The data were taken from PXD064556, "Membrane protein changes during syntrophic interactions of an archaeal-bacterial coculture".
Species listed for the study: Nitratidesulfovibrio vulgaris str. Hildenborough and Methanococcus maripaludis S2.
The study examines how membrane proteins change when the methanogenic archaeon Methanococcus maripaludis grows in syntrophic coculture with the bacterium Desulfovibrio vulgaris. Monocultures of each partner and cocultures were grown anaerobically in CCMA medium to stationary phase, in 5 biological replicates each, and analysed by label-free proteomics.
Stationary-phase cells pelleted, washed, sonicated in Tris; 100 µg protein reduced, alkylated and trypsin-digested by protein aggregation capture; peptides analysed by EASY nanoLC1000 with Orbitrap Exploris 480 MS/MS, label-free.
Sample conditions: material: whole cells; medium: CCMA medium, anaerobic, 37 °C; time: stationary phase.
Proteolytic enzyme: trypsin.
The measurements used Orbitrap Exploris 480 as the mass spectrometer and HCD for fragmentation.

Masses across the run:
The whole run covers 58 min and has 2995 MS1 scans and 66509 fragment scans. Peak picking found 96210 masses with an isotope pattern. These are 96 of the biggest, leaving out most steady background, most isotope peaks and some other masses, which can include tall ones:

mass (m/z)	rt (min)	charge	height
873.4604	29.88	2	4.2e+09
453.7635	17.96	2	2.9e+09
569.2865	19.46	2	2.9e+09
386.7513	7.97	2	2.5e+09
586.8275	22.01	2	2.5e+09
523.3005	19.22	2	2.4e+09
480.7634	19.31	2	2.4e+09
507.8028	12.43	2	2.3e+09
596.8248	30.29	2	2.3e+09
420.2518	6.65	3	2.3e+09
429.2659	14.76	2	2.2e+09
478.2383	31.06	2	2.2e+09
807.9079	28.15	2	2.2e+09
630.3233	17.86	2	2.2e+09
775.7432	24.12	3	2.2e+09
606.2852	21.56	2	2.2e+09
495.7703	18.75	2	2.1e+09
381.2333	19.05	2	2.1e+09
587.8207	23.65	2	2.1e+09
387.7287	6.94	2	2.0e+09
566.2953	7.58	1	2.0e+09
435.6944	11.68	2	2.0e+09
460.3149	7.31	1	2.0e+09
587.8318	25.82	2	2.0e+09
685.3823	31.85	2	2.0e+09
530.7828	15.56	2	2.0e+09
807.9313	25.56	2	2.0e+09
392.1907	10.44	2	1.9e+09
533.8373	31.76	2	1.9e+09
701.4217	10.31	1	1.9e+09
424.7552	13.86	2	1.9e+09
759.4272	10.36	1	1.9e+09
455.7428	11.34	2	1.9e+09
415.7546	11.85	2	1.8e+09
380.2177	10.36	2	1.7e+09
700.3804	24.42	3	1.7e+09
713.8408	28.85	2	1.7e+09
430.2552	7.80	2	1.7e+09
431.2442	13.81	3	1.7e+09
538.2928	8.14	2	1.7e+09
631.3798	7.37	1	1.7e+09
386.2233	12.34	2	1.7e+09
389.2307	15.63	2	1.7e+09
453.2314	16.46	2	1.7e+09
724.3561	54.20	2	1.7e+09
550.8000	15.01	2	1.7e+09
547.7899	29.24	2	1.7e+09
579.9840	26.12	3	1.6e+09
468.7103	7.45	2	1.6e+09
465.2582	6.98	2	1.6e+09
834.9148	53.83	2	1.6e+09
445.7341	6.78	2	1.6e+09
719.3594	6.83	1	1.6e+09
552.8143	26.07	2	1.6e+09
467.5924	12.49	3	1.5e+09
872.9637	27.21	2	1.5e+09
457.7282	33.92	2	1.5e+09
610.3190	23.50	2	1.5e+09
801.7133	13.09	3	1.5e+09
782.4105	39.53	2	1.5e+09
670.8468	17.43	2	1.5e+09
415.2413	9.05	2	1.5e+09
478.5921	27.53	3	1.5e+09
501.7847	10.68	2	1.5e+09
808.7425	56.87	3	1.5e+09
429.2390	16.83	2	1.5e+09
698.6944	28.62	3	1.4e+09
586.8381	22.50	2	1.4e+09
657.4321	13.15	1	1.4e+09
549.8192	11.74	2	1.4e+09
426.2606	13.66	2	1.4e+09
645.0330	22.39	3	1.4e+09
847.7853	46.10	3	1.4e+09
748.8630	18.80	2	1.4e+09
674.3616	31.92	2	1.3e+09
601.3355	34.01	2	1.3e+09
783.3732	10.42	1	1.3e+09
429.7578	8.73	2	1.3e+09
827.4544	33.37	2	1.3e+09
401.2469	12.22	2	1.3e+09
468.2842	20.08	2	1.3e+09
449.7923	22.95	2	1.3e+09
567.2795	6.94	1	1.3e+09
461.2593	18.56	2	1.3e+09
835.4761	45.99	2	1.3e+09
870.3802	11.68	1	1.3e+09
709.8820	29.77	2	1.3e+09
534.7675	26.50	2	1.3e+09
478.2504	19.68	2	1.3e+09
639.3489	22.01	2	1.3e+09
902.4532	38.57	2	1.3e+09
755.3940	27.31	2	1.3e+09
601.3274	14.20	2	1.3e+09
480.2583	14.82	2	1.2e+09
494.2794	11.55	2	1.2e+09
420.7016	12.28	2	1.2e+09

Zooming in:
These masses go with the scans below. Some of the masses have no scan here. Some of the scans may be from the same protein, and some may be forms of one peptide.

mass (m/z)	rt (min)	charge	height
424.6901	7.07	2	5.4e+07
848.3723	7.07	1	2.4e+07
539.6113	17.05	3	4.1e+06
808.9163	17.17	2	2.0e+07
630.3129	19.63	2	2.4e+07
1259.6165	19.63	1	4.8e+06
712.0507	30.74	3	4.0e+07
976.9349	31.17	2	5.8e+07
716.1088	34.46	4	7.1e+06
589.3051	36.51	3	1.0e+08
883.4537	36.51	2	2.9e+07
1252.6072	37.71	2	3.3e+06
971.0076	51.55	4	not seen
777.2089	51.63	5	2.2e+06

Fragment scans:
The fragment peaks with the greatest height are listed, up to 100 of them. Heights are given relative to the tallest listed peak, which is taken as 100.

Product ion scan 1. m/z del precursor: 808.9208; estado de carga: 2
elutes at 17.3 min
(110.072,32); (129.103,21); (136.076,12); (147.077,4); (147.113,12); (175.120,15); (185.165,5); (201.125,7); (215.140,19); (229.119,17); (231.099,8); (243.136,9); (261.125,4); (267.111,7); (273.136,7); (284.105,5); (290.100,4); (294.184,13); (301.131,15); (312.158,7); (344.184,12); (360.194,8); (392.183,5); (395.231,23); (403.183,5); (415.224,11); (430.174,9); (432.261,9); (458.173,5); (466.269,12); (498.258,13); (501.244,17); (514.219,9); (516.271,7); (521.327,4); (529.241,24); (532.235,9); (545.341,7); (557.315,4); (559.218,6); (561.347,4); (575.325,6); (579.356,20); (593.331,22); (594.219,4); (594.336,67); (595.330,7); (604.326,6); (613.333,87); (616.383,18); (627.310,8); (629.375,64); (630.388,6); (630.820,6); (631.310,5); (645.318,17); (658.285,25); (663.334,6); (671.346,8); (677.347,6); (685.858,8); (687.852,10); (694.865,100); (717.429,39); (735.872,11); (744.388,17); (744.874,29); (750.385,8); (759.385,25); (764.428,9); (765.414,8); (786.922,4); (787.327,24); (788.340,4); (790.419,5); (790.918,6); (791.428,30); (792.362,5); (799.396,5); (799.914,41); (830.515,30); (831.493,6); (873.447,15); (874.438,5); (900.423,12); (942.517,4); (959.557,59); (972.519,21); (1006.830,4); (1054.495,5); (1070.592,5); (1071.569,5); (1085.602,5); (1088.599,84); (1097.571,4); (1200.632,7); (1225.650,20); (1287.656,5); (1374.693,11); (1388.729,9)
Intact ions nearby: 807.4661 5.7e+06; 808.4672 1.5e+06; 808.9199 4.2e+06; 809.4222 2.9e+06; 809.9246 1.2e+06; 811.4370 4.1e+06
Best match: EISSDIVEDPRTGAK
Match probability: 90%
Alternatives: none close
Protein: DNA-directed RNA polymerase subunit beta' (rpoC, Q727C6, Nitratidesulfovibrio vulgaris)
Peak labels: 129.103 [y1-H2O]; 147.113 [y1]; 201.125 [y2-NH3]; 215.140 [a2]; 243.136 [b2]; 312.158 [b3-H2O]; 514.219 [b5-H2O]; 532.235 [b5]; 627.310 [b6-H2O]; 629.375 [y6]; 645.318 [b6]; 687.852 [y13++]; 735.872 [y14-NH3++]; 744.388 [b7]; 799.914 [precursor-H2O++]; 873.447 [y8]; 972.519 [y9]; 1085.602 [y10]; 1200.632 [y11]; 1287.656 [y12]; 1374.693 [y13]

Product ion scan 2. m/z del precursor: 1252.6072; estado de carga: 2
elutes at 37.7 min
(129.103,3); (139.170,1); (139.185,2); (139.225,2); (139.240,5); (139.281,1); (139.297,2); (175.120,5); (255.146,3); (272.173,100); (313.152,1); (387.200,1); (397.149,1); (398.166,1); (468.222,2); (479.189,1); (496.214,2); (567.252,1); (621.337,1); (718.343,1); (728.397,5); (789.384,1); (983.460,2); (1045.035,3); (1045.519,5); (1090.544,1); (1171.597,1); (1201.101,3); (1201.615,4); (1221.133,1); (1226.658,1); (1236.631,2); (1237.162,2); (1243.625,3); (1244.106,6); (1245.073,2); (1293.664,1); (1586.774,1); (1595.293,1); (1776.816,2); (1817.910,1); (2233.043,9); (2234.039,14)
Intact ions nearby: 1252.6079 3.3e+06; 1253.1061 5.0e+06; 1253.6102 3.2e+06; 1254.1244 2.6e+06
Best match: ATQDVSNEMIREISSDIVEDPR
Match probability: 60%
Alternatives: none close
Protein: DNA-directed RNA polymerase subunit beta' (rpoC, Q727C6, Nitratidesulfovibrio vulgaris), if the peptide is right
Peak labels: 175.120 [y1]; 255.146 [y2-NH3]; 272.173 [y2]; 387.200 [y3]; 398.166 [b4-H2O]; 728.397 [y6]; 1776.816 [b16]; 2233.043 [b20]; 2234.039 [b20 13C]

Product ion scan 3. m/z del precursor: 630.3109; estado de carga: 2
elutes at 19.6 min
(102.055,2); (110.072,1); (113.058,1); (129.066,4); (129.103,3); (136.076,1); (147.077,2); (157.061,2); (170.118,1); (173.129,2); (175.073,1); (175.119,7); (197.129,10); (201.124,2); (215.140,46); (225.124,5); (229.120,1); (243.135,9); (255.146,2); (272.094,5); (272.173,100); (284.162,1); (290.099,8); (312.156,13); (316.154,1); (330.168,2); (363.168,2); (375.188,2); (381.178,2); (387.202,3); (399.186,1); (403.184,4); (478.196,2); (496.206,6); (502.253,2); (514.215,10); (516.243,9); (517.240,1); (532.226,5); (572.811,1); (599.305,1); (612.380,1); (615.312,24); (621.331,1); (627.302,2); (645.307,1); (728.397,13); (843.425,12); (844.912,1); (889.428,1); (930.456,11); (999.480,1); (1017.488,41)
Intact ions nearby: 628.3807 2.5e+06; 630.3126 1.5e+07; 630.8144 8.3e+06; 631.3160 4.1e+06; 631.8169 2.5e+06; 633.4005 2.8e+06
Against scan 1, this peptide measures about 357.22 Da lighter. The peaks in common include scan 1's b2, b5 and b6. Moved by the same mass: scan 1's y9 to 615.312 (y5 here), y10 to 728.397 (y6 here), y11 to 843.425 (y7 here), y12 to 930.456 (y8 here), y13 to 1017.488 (y9 here).
Best match: EISSDIVEDPR
Match probability: 99%
Alternatives: none close
Protein: DNA-directed RNA polymerase subunit beta' (rpoC, Q727C6, Nitratidesulfovibrio vulgaris)
Peak labels: 102.055 [a1]; 147.077 [internal SS-CO]; 157.061 [internal SS-H2O]; 173.129 [internal IS-CO]; 175.073 [internal SS]; 175.119 [y1]; 201.124 [internal IS]; 215.140 [a2]; 225.124 [b2-H2O]; 229.120 [internal DI]; 243.135 [b2]; 255.146 [y2-NH3]; 272.173 [y2]; 290.099 [internal SSD]; 312.156 [b3-H2O]; 316.154 [internal SDI]; 330.168 [b3]; 387.202 [y3]; 399.186 [b4-H2O]; 403.184 [internal ISSD]; 514.215 [b5-H2O]; 516.243 [y4]; 532.226 [b5]; 615.312 [y5]; 627.302 [b6-H2O]; 645.307 [b6]; 728.397 [y6]; 843.425 [y7]; 930.456 [y8]; 999.480 [y9-H2O]; 1017.488 [y9]

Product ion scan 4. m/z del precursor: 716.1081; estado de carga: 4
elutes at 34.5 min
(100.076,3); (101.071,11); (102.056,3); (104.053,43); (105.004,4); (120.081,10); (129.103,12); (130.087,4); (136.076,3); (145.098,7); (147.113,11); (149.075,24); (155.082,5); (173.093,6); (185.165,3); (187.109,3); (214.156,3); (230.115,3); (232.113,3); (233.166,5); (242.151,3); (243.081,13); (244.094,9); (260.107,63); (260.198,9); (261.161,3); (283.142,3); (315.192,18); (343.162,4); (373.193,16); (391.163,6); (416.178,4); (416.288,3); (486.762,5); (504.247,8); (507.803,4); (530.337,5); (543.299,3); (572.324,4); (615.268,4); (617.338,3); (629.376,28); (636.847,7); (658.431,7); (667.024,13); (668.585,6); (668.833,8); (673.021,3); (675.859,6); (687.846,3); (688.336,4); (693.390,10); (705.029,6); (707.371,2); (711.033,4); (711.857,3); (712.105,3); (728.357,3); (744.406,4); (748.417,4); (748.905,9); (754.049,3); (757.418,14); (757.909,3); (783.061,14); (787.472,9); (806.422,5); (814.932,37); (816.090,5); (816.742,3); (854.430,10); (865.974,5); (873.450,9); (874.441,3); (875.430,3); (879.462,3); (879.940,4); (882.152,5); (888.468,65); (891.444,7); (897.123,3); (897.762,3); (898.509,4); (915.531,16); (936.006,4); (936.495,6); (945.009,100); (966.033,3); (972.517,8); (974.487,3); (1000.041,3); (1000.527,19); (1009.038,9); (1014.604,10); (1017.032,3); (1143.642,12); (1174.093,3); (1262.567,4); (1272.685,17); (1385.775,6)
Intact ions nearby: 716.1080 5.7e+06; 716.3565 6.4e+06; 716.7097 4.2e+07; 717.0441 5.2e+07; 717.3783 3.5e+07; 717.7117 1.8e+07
Relative to scan 1, this peptide measures about 1244.58 Da heavier. The peaks in common include scan 1's y1, y6, y8, y9 and y13++.
Best match: ATQDVSNEMIREISSDIVEDPRTGAK
Match probability: 99%
Alternatives: none close
Protein: DNA-directed RNA polymerase subunit beta' (rpoC, Q727C6, Nitratidesulfovibrio vulgaris)
Peak labels: 101.071 [imm Q]; 102.056 [imm E]; 104.053 [imm M]; 129.103 [y1-H2O]; 130.087 [y1-NH3]; 145.098 [a2]; 147.113 [y1]; 155.082 [b2-H2O]; 173.093 [b2]; 230.115 [internal TGA]; 283.142 [b3-H2O]; 315.192 [y6++]; 343.162 [internal QDV]; 416.178 [b4]; 486.762 [y9++]; 543.299 [y10++]; 629.376 [y6]; 673.021 [y18+++]; 687.846 [y13++]; 711.857 [precursor-NH3++++]; 712.105 [precursor-NH3++++ 13C]; 744.406 [y7]; 754.049 [y20+++]; 783.061 [y21+++]; 816.090 [y22+++]; 854.430 [y23+++]; 873.450 [y8]; 897.123 [y24+++]; 972.517 [y9]; 1000.527 [y18-NH3++]; 1009.038 [y18++]; 1174.093 [y21++]
Probably co-isolated: MQLFDQLEEVQEKNGVIK, 3+, precursor 716.71. Ions: 260.107 [b2]; 260.198 [y2]; 373.193 [b3]; 416.288 [y4]; 530.337 [y5]; 658.431 [y6]; 787.472 [y7]; 915.531 [y8]; 1014.604 [y9]; 1143.642 [y10]; 1272.685 [y11]; 1385.775 [y12]

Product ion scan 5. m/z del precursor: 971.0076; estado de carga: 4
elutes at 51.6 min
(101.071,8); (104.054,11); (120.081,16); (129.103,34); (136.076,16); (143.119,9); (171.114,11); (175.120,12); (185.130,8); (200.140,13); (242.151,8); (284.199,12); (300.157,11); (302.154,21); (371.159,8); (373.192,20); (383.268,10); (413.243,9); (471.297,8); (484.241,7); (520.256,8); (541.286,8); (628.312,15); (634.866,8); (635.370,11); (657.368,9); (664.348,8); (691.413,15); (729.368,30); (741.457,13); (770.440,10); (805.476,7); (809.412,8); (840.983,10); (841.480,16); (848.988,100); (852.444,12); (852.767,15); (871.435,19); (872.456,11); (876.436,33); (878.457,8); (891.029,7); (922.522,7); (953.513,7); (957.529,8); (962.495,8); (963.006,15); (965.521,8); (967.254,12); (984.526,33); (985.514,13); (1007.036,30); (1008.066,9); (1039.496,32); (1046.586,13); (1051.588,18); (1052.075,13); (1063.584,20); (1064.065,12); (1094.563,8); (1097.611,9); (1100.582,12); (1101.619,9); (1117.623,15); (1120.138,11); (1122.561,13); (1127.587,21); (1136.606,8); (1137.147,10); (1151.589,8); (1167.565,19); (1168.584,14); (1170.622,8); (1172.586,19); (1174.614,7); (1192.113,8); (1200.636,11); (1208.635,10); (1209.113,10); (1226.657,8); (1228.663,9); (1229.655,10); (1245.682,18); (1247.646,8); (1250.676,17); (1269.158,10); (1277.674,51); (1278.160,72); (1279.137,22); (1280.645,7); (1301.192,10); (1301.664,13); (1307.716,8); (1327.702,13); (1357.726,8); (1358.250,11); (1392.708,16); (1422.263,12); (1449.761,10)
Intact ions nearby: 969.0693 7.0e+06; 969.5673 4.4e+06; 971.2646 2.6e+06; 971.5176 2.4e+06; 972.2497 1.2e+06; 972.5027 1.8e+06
Best match: GLMAKPSGEIIETPITSSFREGLSVLQYFTSTHGAR
Match probability: 99%
Alternatives: none close
Protein: DNA-directed RNA polymerase subunit beta' (rpoC, Q727C6, Nitratidesulfovibrio vulgaris)
Peak labels: 101.071 [imm Q]; 104.054 [imm M]; 120.081 [imm F]; 136.076 [imm Y]; 143.119 [a2]; 171.114 [b2]; 175.120 [y1]; 300.157 [internal GEI]; 302.154 [b3]; 371.159 [internal PSGE]; 373.192 [b4]; 413.243 [internal GEII]; 484.241 [internal PSGEI]; 520.256 [y9++]; 541.286 [y5]; 628.312 [y6]; 664.348 [b13++]; 729.368 [y7]; 871.435 [b9]; 876.436 [y8]; 984.526 [b10]; 1039.496 [y9]; 1097.611 [b11]; 1127.587 [y31+++]; 1151.589 [b22++]; 1167.565 [y10]; 1172.586 [y21++]; 1208.635 [b12-H2O]; 1226.657 [b12]; 1269.158 [y23-NH3++]; 1277.674 [y23++]; 1280.645 [y11]; 1301.192 [b25++]; 1327.702 [b13]; 1357.726 [b26++]; 1392.708 [y25++]

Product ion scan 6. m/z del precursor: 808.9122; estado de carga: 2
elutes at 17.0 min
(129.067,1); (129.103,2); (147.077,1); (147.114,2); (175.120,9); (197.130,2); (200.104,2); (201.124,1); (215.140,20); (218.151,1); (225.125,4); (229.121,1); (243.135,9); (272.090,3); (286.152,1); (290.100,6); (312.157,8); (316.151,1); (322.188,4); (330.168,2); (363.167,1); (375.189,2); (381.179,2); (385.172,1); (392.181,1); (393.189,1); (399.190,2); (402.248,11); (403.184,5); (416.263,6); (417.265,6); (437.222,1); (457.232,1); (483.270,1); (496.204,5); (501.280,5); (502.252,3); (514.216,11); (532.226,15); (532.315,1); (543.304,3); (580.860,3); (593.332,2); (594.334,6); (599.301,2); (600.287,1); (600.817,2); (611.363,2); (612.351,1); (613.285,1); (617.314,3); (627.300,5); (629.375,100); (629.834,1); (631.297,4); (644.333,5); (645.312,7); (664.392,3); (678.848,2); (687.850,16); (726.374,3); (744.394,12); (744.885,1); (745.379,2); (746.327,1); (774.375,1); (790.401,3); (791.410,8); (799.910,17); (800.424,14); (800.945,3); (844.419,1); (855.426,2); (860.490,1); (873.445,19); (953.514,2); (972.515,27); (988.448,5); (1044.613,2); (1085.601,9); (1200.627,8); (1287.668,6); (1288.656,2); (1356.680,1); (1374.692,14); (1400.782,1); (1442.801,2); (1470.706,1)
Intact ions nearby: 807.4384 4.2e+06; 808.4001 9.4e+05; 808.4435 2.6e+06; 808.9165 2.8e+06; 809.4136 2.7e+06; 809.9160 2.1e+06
The same precursor as scan 1 and at about the same time. Recurring here: that scan's y6, y8, y9, y10, y11, y12, y13 and y13++.
Best match: EISSDIVEDPRTGAK
Match probability: 99%
Alternatives: none close
Protein: DNA-directed RNA polymerase subunit beta' (rpoC, Q727C6, Nitratidesulfovibrio vulgaris)
Peak labels: 129.067 [internal GA]; 129.103 [y1-H2O]; 147.114 [y1]; 201.124 [y2-NH3]; 215.140 [a2]; 218.151 [y2]; 225.125 [b2-H2O]; 229.121 [internal DI]; 243.135 [b2]; 272.090 [internal SSD-H2O]; 290.100 [internal SSD]; 312.157 [b3-H2O]; 316.151 [internal SDI]; 330.168 [b3]; 399.190 [b4-H2O]; 403.184 [internal ISSD]; 437.222 [y8++]; 457.232 [internal DIVE]; 483.270 [internal PRTGA]; 514.216 [b5-H2O]; 532.226 [b5]; 543.304 [y10++]; 600.817 [y11++]; 611.363 [y6-H2O]; 612.351 [y6-NH3]; 617.314 [a6]; 627.300 [b6-H2O]; 629.375 [y6]; 644.333 [y12++]; 645.312 [b6]; 678.848 [y13-H2O++]; 687.850 [y13++]; 726.374 [b7-H2O]; 799.910 [precursor-H2O++]; 873.445 [y8]; 972.515 [y9]; 988.448 [b9]; 1085.601 [y10]; 1200.627 [y11]; 1287.668 [y12]; 1356.680 [y13-H2O]; 1374.692 [y13]; 1470.706 [b14]

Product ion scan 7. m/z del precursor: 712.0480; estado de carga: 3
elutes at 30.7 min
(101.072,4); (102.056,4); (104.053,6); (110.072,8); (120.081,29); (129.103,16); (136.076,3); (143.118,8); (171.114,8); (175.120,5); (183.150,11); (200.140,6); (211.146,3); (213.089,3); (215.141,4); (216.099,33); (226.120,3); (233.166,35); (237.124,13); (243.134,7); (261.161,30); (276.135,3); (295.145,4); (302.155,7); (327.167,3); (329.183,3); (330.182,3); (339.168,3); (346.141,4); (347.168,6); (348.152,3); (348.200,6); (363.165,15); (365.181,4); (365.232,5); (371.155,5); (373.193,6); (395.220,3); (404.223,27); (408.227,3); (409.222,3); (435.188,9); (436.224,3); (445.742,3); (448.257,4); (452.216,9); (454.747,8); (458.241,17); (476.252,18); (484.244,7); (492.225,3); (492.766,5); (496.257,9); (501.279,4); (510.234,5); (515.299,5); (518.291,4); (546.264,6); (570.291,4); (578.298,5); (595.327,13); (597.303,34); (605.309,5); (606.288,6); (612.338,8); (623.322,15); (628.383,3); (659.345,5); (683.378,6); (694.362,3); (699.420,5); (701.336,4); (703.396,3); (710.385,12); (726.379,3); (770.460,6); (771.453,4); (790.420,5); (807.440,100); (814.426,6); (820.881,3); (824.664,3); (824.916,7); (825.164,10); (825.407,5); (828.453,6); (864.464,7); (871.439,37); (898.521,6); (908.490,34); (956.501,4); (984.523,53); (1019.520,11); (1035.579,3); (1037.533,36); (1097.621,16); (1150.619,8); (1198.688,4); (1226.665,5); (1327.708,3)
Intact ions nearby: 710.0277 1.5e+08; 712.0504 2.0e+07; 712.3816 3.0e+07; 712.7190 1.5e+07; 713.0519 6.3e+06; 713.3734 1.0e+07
Against scan 5, the neutral mass is about 1746.88 Da lighter. The peaks in common include that scan's b3, b4, b9, b10, b11, b12, b13 and y1. Moved by the same mass, divided by the ion's charge: that scan's y23++ to 404.223 (y7++ here).
Best match: GLMAKPSGEIIETPITSSFR
Match probability: 99%
Alternatives: none close
Protein: DNA-directed RNA polymerase subunit beta' (rpoC, Q727C6, Nitratidesulfovibrio vulgaris)
Peak labels: 102.056 [imm E]; 104.053 [imm M]; 120.081 [imm F]; 143.118 [a2]; 171.114 [b2]; 175.120 [y1]; 183.150 [internal PI-CO]; 200.140 [internal AK]; 211.146 [internal PI]; 215.141 [internal IT]; 243.134 [internal EI]; 302.155 [b3]; 373.193 [b4]; 395.220 [y7-H2O++]; 404.223 [y7++]; 409.222 [y3]; 436.224 [b9++]; 445.742 [y8-H2O++]; 454.747 [y8++]; 484.244 [internal PSGEI]; 492.766 [b10++]; 496.257 [y4]; 597.303 [y5]; 605.309 [b12-NH3++]; 710.385 [y6]; 790.420 [y7-NH3]; 807.440 [y7]; 871.439 [b9]; 908.490 [y8]; 984.523 [b10]; 1019.520 [y9-H2O]; 1037.533 [y9]; 1097.621 [b11]; 1150.619 [y10]; 1226.665 [b12]; 1327.708 [b13]

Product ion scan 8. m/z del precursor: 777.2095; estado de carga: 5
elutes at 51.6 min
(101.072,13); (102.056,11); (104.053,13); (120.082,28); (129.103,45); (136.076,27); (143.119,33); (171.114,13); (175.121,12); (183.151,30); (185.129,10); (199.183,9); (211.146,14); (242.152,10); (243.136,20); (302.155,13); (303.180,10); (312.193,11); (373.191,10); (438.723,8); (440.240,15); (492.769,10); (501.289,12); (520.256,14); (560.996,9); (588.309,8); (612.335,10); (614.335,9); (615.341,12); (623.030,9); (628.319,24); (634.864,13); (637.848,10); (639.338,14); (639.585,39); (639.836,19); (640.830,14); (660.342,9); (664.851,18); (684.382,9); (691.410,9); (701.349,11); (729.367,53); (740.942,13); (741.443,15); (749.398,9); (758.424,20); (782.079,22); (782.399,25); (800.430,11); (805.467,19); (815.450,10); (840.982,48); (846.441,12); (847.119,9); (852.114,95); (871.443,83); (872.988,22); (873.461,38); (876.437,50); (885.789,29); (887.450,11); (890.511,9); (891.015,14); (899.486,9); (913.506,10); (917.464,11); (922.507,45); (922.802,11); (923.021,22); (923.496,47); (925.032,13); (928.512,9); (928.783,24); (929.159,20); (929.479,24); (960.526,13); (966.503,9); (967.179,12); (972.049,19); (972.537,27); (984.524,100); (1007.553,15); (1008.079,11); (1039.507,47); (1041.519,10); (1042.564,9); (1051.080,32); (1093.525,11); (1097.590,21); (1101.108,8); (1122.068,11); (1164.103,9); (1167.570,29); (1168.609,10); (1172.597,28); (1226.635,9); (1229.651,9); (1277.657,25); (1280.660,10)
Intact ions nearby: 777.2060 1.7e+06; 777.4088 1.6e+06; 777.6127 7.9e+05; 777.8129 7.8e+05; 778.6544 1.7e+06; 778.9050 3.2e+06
Best match: GLMAKPSGEIIETPITSSFREGLSVLQYFTSTHGAR with an M+1 precursor
Match probability: 99%
Alternatives: none close
Protein: DNA-directed RNA polymerase subunit beta' (rpoC, Q727C6, Nitratidesulfovibrio vulgaris)
Peak labels: 101.072 [imm Q]; 102.056 [imm E]; 104.053 [imm M]; 120.082 [imm F]; 136.076 [imm Y]; 143.119 [a2]; 171.114 [b2]; 175.121 [y1]; 183.151 [internal PI-CO]; 211.146 [internal PI]; 242.152 [internal LQ]; 243.136 [internal EI]; 302.155 [b3]; 303.180 [y3]; 312.193 [internal TPI]; 373.191 [b4]; 438.723 [y8++]; 440.240 [y4]; 492.769 [b10++]; 501.289 [b5]; 520.256 [y9++]; 628.319 [y6]; 640.830 [y11++]; 729.367 [y7]; 782.079 [y21+++]; 852.114 [y23+++]; 871.443 [b9]; 876.437 [y8]; 885.789 [y24+++]; 966.503 [y26+++]; 984.524 [b10]; 1039.507 [y9]; 1122.068 [y20++]; 1167.570 [y10]; 1172.597 [y21++]; 1226.635 [b12]; 1277.657 [y23++]; 1280.660 [y11]

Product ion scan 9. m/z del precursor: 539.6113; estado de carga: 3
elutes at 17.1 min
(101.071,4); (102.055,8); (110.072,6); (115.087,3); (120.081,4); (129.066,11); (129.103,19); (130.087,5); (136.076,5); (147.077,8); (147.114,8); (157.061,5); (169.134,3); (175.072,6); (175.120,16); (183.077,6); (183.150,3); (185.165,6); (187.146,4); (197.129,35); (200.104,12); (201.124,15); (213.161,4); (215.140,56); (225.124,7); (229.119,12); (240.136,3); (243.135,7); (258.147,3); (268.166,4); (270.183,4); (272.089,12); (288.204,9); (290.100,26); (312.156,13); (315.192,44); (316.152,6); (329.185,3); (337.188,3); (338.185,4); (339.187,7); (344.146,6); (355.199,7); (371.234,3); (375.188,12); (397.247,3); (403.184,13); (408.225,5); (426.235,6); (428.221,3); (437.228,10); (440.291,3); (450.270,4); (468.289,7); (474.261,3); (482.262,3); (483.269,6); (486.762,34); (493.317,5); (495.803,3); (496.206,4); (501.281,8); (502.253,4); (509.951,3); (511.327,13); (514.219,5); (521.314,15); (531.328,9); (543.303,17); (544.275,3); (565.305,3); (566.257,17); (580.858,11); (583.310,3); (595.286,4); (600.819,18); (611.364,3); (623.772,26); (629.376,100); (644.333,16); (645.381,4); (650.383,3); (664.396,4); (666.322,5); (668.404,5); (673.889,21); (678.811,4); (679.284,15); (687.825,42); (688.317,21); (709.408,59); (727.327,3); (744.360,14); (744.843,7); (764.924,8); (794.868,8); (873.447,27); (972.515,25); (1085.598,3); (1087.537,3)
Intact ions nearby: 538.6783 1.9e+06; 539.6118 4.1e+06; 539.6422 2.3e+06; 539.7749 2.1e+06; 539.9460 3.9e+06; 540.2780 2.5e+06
Same neutral mass as scan 6, at another charge and at about the same time. Recurring here: that scan's y6, y8, y8++, y9, y10, y10++, y11++ and y12++.
Best match: EISSDIVEDPRTGAK
Match probability: 99%
Alternatives: none close
Protein: DNA-directed RNA polymerase subunit beta' (rpoC, Q727C6, Nitratidesulfovibrio vulgaris)
Peak labels: 102.055 [a1]; 129.103 [y1-H2O]; 130.087 [y1-NH3]; 147.114 [y1]; 201.124 [y2-NH3]; 215.140 [a2]; 225.124 [b2-H2O]; 243.135 [b2]; 258.147 [y3-NH3]; 272.089 [internal SSD-H2O]; 290.100 [internal SSD]; 312.156 [b3-H2O]; 315.192 [y6++]; 316.152 [internal SDI]; 344.146 [internal VED]; 403.184 [internal ISSD]; 428.221 [y8-H2O++]; 437.228 [y8++]; 483.269 [internal PRTGA]; 486.762 [y9++]; 514.219 [b5-H2O]; 543.303 [y10++]; 600.819 [y11++]; 611.364 [y6-H2O]; 629.376 [y6]; 644.333 [y12++]; 873.447 [y8]; 972.515 [y9]; 1085.598 [y10]

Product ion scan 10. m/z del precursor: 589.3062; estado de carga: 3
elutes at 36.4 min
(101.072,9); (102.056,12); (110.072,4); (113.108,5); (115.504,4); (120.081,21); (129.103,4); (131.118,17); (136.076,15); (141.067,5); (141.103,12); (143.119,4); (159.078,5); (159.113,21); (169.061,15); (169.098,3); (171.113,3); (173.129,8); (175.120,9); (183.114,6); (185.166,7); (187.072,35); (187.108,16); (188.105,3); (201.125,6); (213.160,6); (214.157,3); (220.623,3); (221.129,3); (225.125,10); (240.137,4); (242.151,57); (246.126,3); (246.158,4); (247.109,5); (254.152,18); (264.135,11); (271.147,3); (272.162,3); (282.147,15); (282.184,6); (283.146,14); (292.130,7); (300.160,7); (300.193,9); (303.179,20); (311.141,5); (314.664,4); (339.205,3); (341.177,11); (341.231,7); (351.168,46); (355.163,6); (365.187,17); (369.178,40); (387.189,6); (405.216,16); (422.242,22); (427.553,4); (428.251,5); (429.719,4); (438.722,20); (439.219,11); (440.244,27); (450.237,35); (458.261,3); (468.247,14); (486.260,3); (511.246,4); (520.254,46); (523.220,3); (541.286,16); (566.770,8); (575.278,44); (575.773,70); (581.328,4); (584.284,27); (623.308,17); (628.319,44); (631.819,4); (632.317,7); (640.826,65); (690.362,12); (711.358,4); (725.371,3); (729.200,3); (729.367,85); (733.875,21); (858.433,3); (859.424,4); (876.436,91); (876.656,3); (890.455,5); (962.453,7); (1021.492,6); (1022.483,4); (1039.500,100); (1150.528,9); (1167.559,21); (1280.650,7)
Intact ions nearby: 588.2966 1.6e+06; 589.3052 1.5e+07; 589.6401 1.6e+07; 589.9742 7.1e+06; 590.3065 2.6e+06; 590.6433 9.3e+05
Compared with scan 5, this peptide measures about 2115.10 Da lighter. The peaks in common include scan 5's y5, y6, y7, y8, y9, y9++, y10 and y11.
Best match: EGLSVLQYFTSTHGAR
Match probability: 99%
Alternatives: none close
Protein: DNA-directed RNA polymerase subunit beta' (rpoC, Q727C6, Nitratidesulfovibrio vulgaris)
Peak labels: 101.072 [imm Q]; 102.056 [a1]; 110.072 [imm H]; 120.081 [imm F]; 136.076 [imm Y]; 143.119 [internal GL-CO]; 159.078 [a2]; 159.113 [internal SV-CO]; 169.061 [b2-H2O]; 169.098 [internal SV-H2O]; 171.113 [internal GL]; 173.129 [internal LS-CO]; 175.120 [y1]; 183.114 [internal LS-H2O]; 185.166 [internal VL-CO]; 187.072 [b2]; 187.108 [internal SV]; 201.125 [internal LS]; 213.160 [internal VL]; 214.157 [internal LQ-CO]; 220.623 [y4++]; 242.151 [internal LQ]; 246.158 [y2]; 264.135 [internal QY-CO]; 271.147 [y5++]; 272.162 [a3]; 282.147 [b3-H2O]; 282.184 [internal LSV-H2O]; 283.146 [internal YF-CO]; 292.130 [internal QY]; 300.160 [b3]; 300.193 [internal LSV]; 303.179 [y3]; 311.141 [internal YF]; 314.664 [y6++]; 365.187 [y7++]; 369.178 [b4-H2O]; 387.189 [b4]; 405.216 [internal LQY]; 428.251 [internal SVLQ]; 429.719 [y8-H2O++]; 438.722 [y8++]; 458.261 [a5]; 468.247 [b5-H2O]; 486.260 [b5]; 511.246 [y9-H2O++]; 520.254 [y9++]; 541.286 [y5]; 575.278 [y10-H2O++]; 575.773 [y10-NH3++]; 581.328 [b6-H2O]; 584.284 [y10++]; 628.319 [y6]; 631.819 [y11-H2O++]; 632.317 [y11-NH3++]; 640.826 [y11++]; 690.362 [y12++]; 711.358 [y7-H2O]; 729.367 [y7]; 733.875 [y13++]; 858.433 [y8-H2O]; 876.436 [y8]; 1021.492 [y9-H2O]; 1022.483 [y9-NH3]; 1039.500 [y9]; 1150.528 [y10-NH3]; 1167.559 [y10]; 1280.650 [y11]

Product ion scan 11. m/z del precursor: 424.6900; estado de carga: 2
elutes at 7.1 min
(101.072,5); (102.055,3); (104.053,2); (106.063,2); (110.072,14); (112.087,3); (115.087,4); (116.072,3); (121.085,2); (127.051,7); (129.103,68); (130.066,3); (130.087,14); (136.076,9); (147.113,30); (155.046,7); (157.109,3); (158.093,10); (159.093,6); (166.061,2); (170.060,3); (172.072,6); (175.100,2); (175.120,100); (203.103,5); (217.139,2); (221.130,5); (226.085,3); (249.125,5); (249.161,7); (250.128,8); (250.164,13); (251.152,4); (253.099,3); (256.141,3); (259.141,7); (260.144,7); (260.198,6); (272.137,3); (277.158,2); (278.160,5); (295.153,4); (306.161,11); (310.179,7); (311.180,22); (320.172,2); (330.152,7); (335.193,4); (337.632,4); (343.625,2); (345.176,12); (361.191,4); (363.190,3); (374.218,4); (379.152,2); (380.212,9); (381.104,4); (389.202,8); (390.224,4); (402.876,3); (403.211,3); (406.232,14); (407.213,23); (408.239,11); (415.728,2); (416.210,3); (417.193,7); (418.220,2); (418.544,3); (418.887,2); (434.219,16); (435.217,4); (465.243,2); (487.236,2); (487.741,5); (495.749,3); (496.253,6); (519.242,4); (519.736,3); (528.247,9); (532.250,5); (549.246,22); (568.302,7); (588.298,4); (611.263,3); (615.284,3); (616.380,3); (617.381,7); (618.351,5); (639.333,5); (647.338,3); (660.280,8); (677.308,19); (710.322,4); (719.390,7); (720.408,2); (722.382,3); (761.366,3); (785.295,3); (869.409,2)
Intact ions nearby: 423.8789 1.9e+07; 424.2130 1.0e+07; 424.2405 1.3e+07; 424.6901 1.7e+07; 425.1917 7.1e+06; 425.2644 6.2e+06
Best match: GNQDQMR
Match probability: 99%
Alternatives: none close
Protein: DNA-directed RNA polymerase subunit beta' (rpoC, Q727C6, Nitratidesulfovibrio vulgaris)
Peak labels: 101.072 [imm Q]; 104.053 [imm M]; 112.087 [imm R-NH3]; 155.046 [b2-NH3]; 157.109 [y1-H2O]; 158.093 [y1-NH3]; 172.072 [b2]; 175.120 [y1]; 272.137 [a3]; 306.161 [y2]; 330.152 [y5-H2O++]; 416.210 [y3-H2O]; 417.193 [y3-NH3]; 434.219 [y3]; 549.246 [y4]; 660.280 [y5-NH3]; 677.308 [y5]

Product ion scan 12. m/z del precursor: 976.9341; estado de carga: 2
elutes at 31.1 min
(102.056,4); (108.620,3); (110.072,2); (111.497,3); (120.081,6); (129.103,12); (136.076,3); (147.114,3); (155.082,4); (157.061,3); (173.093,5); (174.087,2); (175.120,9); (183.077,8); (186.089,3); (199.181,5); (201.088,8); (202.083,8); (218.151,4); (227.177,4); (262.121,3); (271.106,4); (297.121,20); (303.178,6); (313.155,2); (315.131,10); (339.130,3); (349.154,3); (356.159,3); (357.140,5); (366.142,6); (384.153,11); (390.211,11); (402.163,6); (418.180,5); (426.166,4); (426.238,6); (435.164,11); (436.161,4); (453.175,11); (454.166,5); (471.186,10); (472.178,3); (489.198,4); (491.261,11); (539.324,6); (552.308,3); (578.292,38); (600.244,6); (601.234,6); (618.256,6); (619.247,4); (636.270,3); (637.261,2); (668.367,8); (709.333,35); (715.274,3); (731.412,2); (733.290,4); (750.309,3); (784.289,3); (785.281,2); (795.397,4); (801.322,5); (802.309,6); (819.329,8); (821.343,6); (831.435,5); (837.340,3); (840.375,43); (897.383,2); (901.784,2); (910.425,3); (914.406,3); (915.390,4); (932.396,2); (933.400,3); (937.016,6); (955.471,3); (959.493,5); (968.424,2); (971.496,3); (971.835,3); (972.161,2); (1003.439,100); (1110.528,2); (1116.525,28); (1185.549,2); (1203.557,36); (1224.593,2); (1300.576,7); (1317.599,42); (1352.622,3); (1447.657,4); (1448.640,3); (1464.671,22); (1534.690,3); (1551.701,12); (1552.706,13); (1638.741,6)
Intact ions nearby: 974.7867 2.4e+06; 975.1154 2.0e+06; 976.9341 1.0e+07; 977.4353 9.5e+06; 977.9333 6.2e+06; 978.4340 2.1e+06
Best match: EANSSFNSIYMMSTSGAR
Match probability: 99%
Alternatives: none close
Protein: DNA-directed RNA polymerase subunit beta' (rpoC, Q727C6, Nitratidesulfovibrio vulgaris)
Peak labels: 102.056 [a1]; 120.081 [imm F]; 136.076 [imm Y]; 173.093 [a2]; 174.087 [internal NS-CO]; 175.120 [y1]; 183.077 [b2-H2O]; 186.089 [internal AN]; 201.088 [b2]; 202.083 [internal NS]; 262.121 [internal FN]; 297.121 [b3-H2O]; 303.178 [y3]; 315.131 [b3]; 349.154 [internal SFN]; 384.153 [b4-H2O]; 390.211 [y4]; 402.163 [b4]; 471.186 [b5-H2O]; 489.198 [b5]; 491.261 [y5]; 578.292 [y6]; 618.256 [b6-H2O]; 636.270 [b6]; 709.333 [y7]; 733.290 [b7-NH3]; 750.309 [b7]; 819.329 [b8-H2O]; 837.340 [b8]; 840.375 [y8]; 933.400 [b9-NH3]; 968.424 [precursor-NH3++]; 1003.439 [y9]; 1116.525 [y10]; 1185.549 [y11-H2O]; 1203.557 [y11]; 1300.576 [y12-NH3]; 1317.599 [y12]; 1464.671 [y13]; 1551.701 [y14]; 1552.706 [y14 13C]; 1638.741 [y15]

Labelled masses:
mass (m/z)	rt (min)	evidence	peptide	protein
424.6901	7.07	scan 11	GNQDQMR	rpoC
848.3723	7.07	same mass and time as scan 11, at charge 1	GNQDQMR	rpoC
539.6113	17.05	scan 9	EISSDIVEDPRTGAK	rpoC
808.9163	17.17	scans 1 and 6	EISSDIVEDPRTGAK	rpoC
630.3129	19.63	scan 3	EISSDIVEDPR	rpoC
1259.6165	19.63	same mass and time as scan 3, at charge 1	EISSDIVEDPR	rpoC
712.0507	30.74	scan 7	GLMAKPSGEIIETPITSSFR	rpoC
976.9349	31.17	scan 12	EANSSFNSIYMMSTSGAR	rpoC
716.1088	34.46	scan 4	ATQDVSNEMIREISSDIVEDPRTGAK	rpoC
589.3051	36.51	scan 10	EGLSVLQYFTSTHGAR	rpoC
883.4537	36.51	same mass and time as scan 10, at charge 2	EGLSVLQYFTSTHGAR	rpoC
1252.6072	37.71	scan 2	ATQDVSNEMIREISSDIVEDPR (uncertain)	rpoC, if the peptide is right
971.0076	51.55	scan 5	GLMAKPSGEIIETPITSSFREGLSVLQYFTSTHGAR	rpoC
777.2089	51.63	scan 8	GLMAKPSGEIIETPITSSFREGLSVLQYFTSTHGAR with an M+1 precursor	rpoC

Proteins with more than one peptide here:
- Scans 1, 3, 4, 5, 6, 7, 8, 9, 10, 11 and 12: 8 peptides of DNA-directed RNA polymerase subunit beta' (rpoC, Q727C6, Nitratidesulfovibrio vulgaris). These scans cover residues 683-733 and 740-775 of its 1385 residues. Scan 2 may belong here too.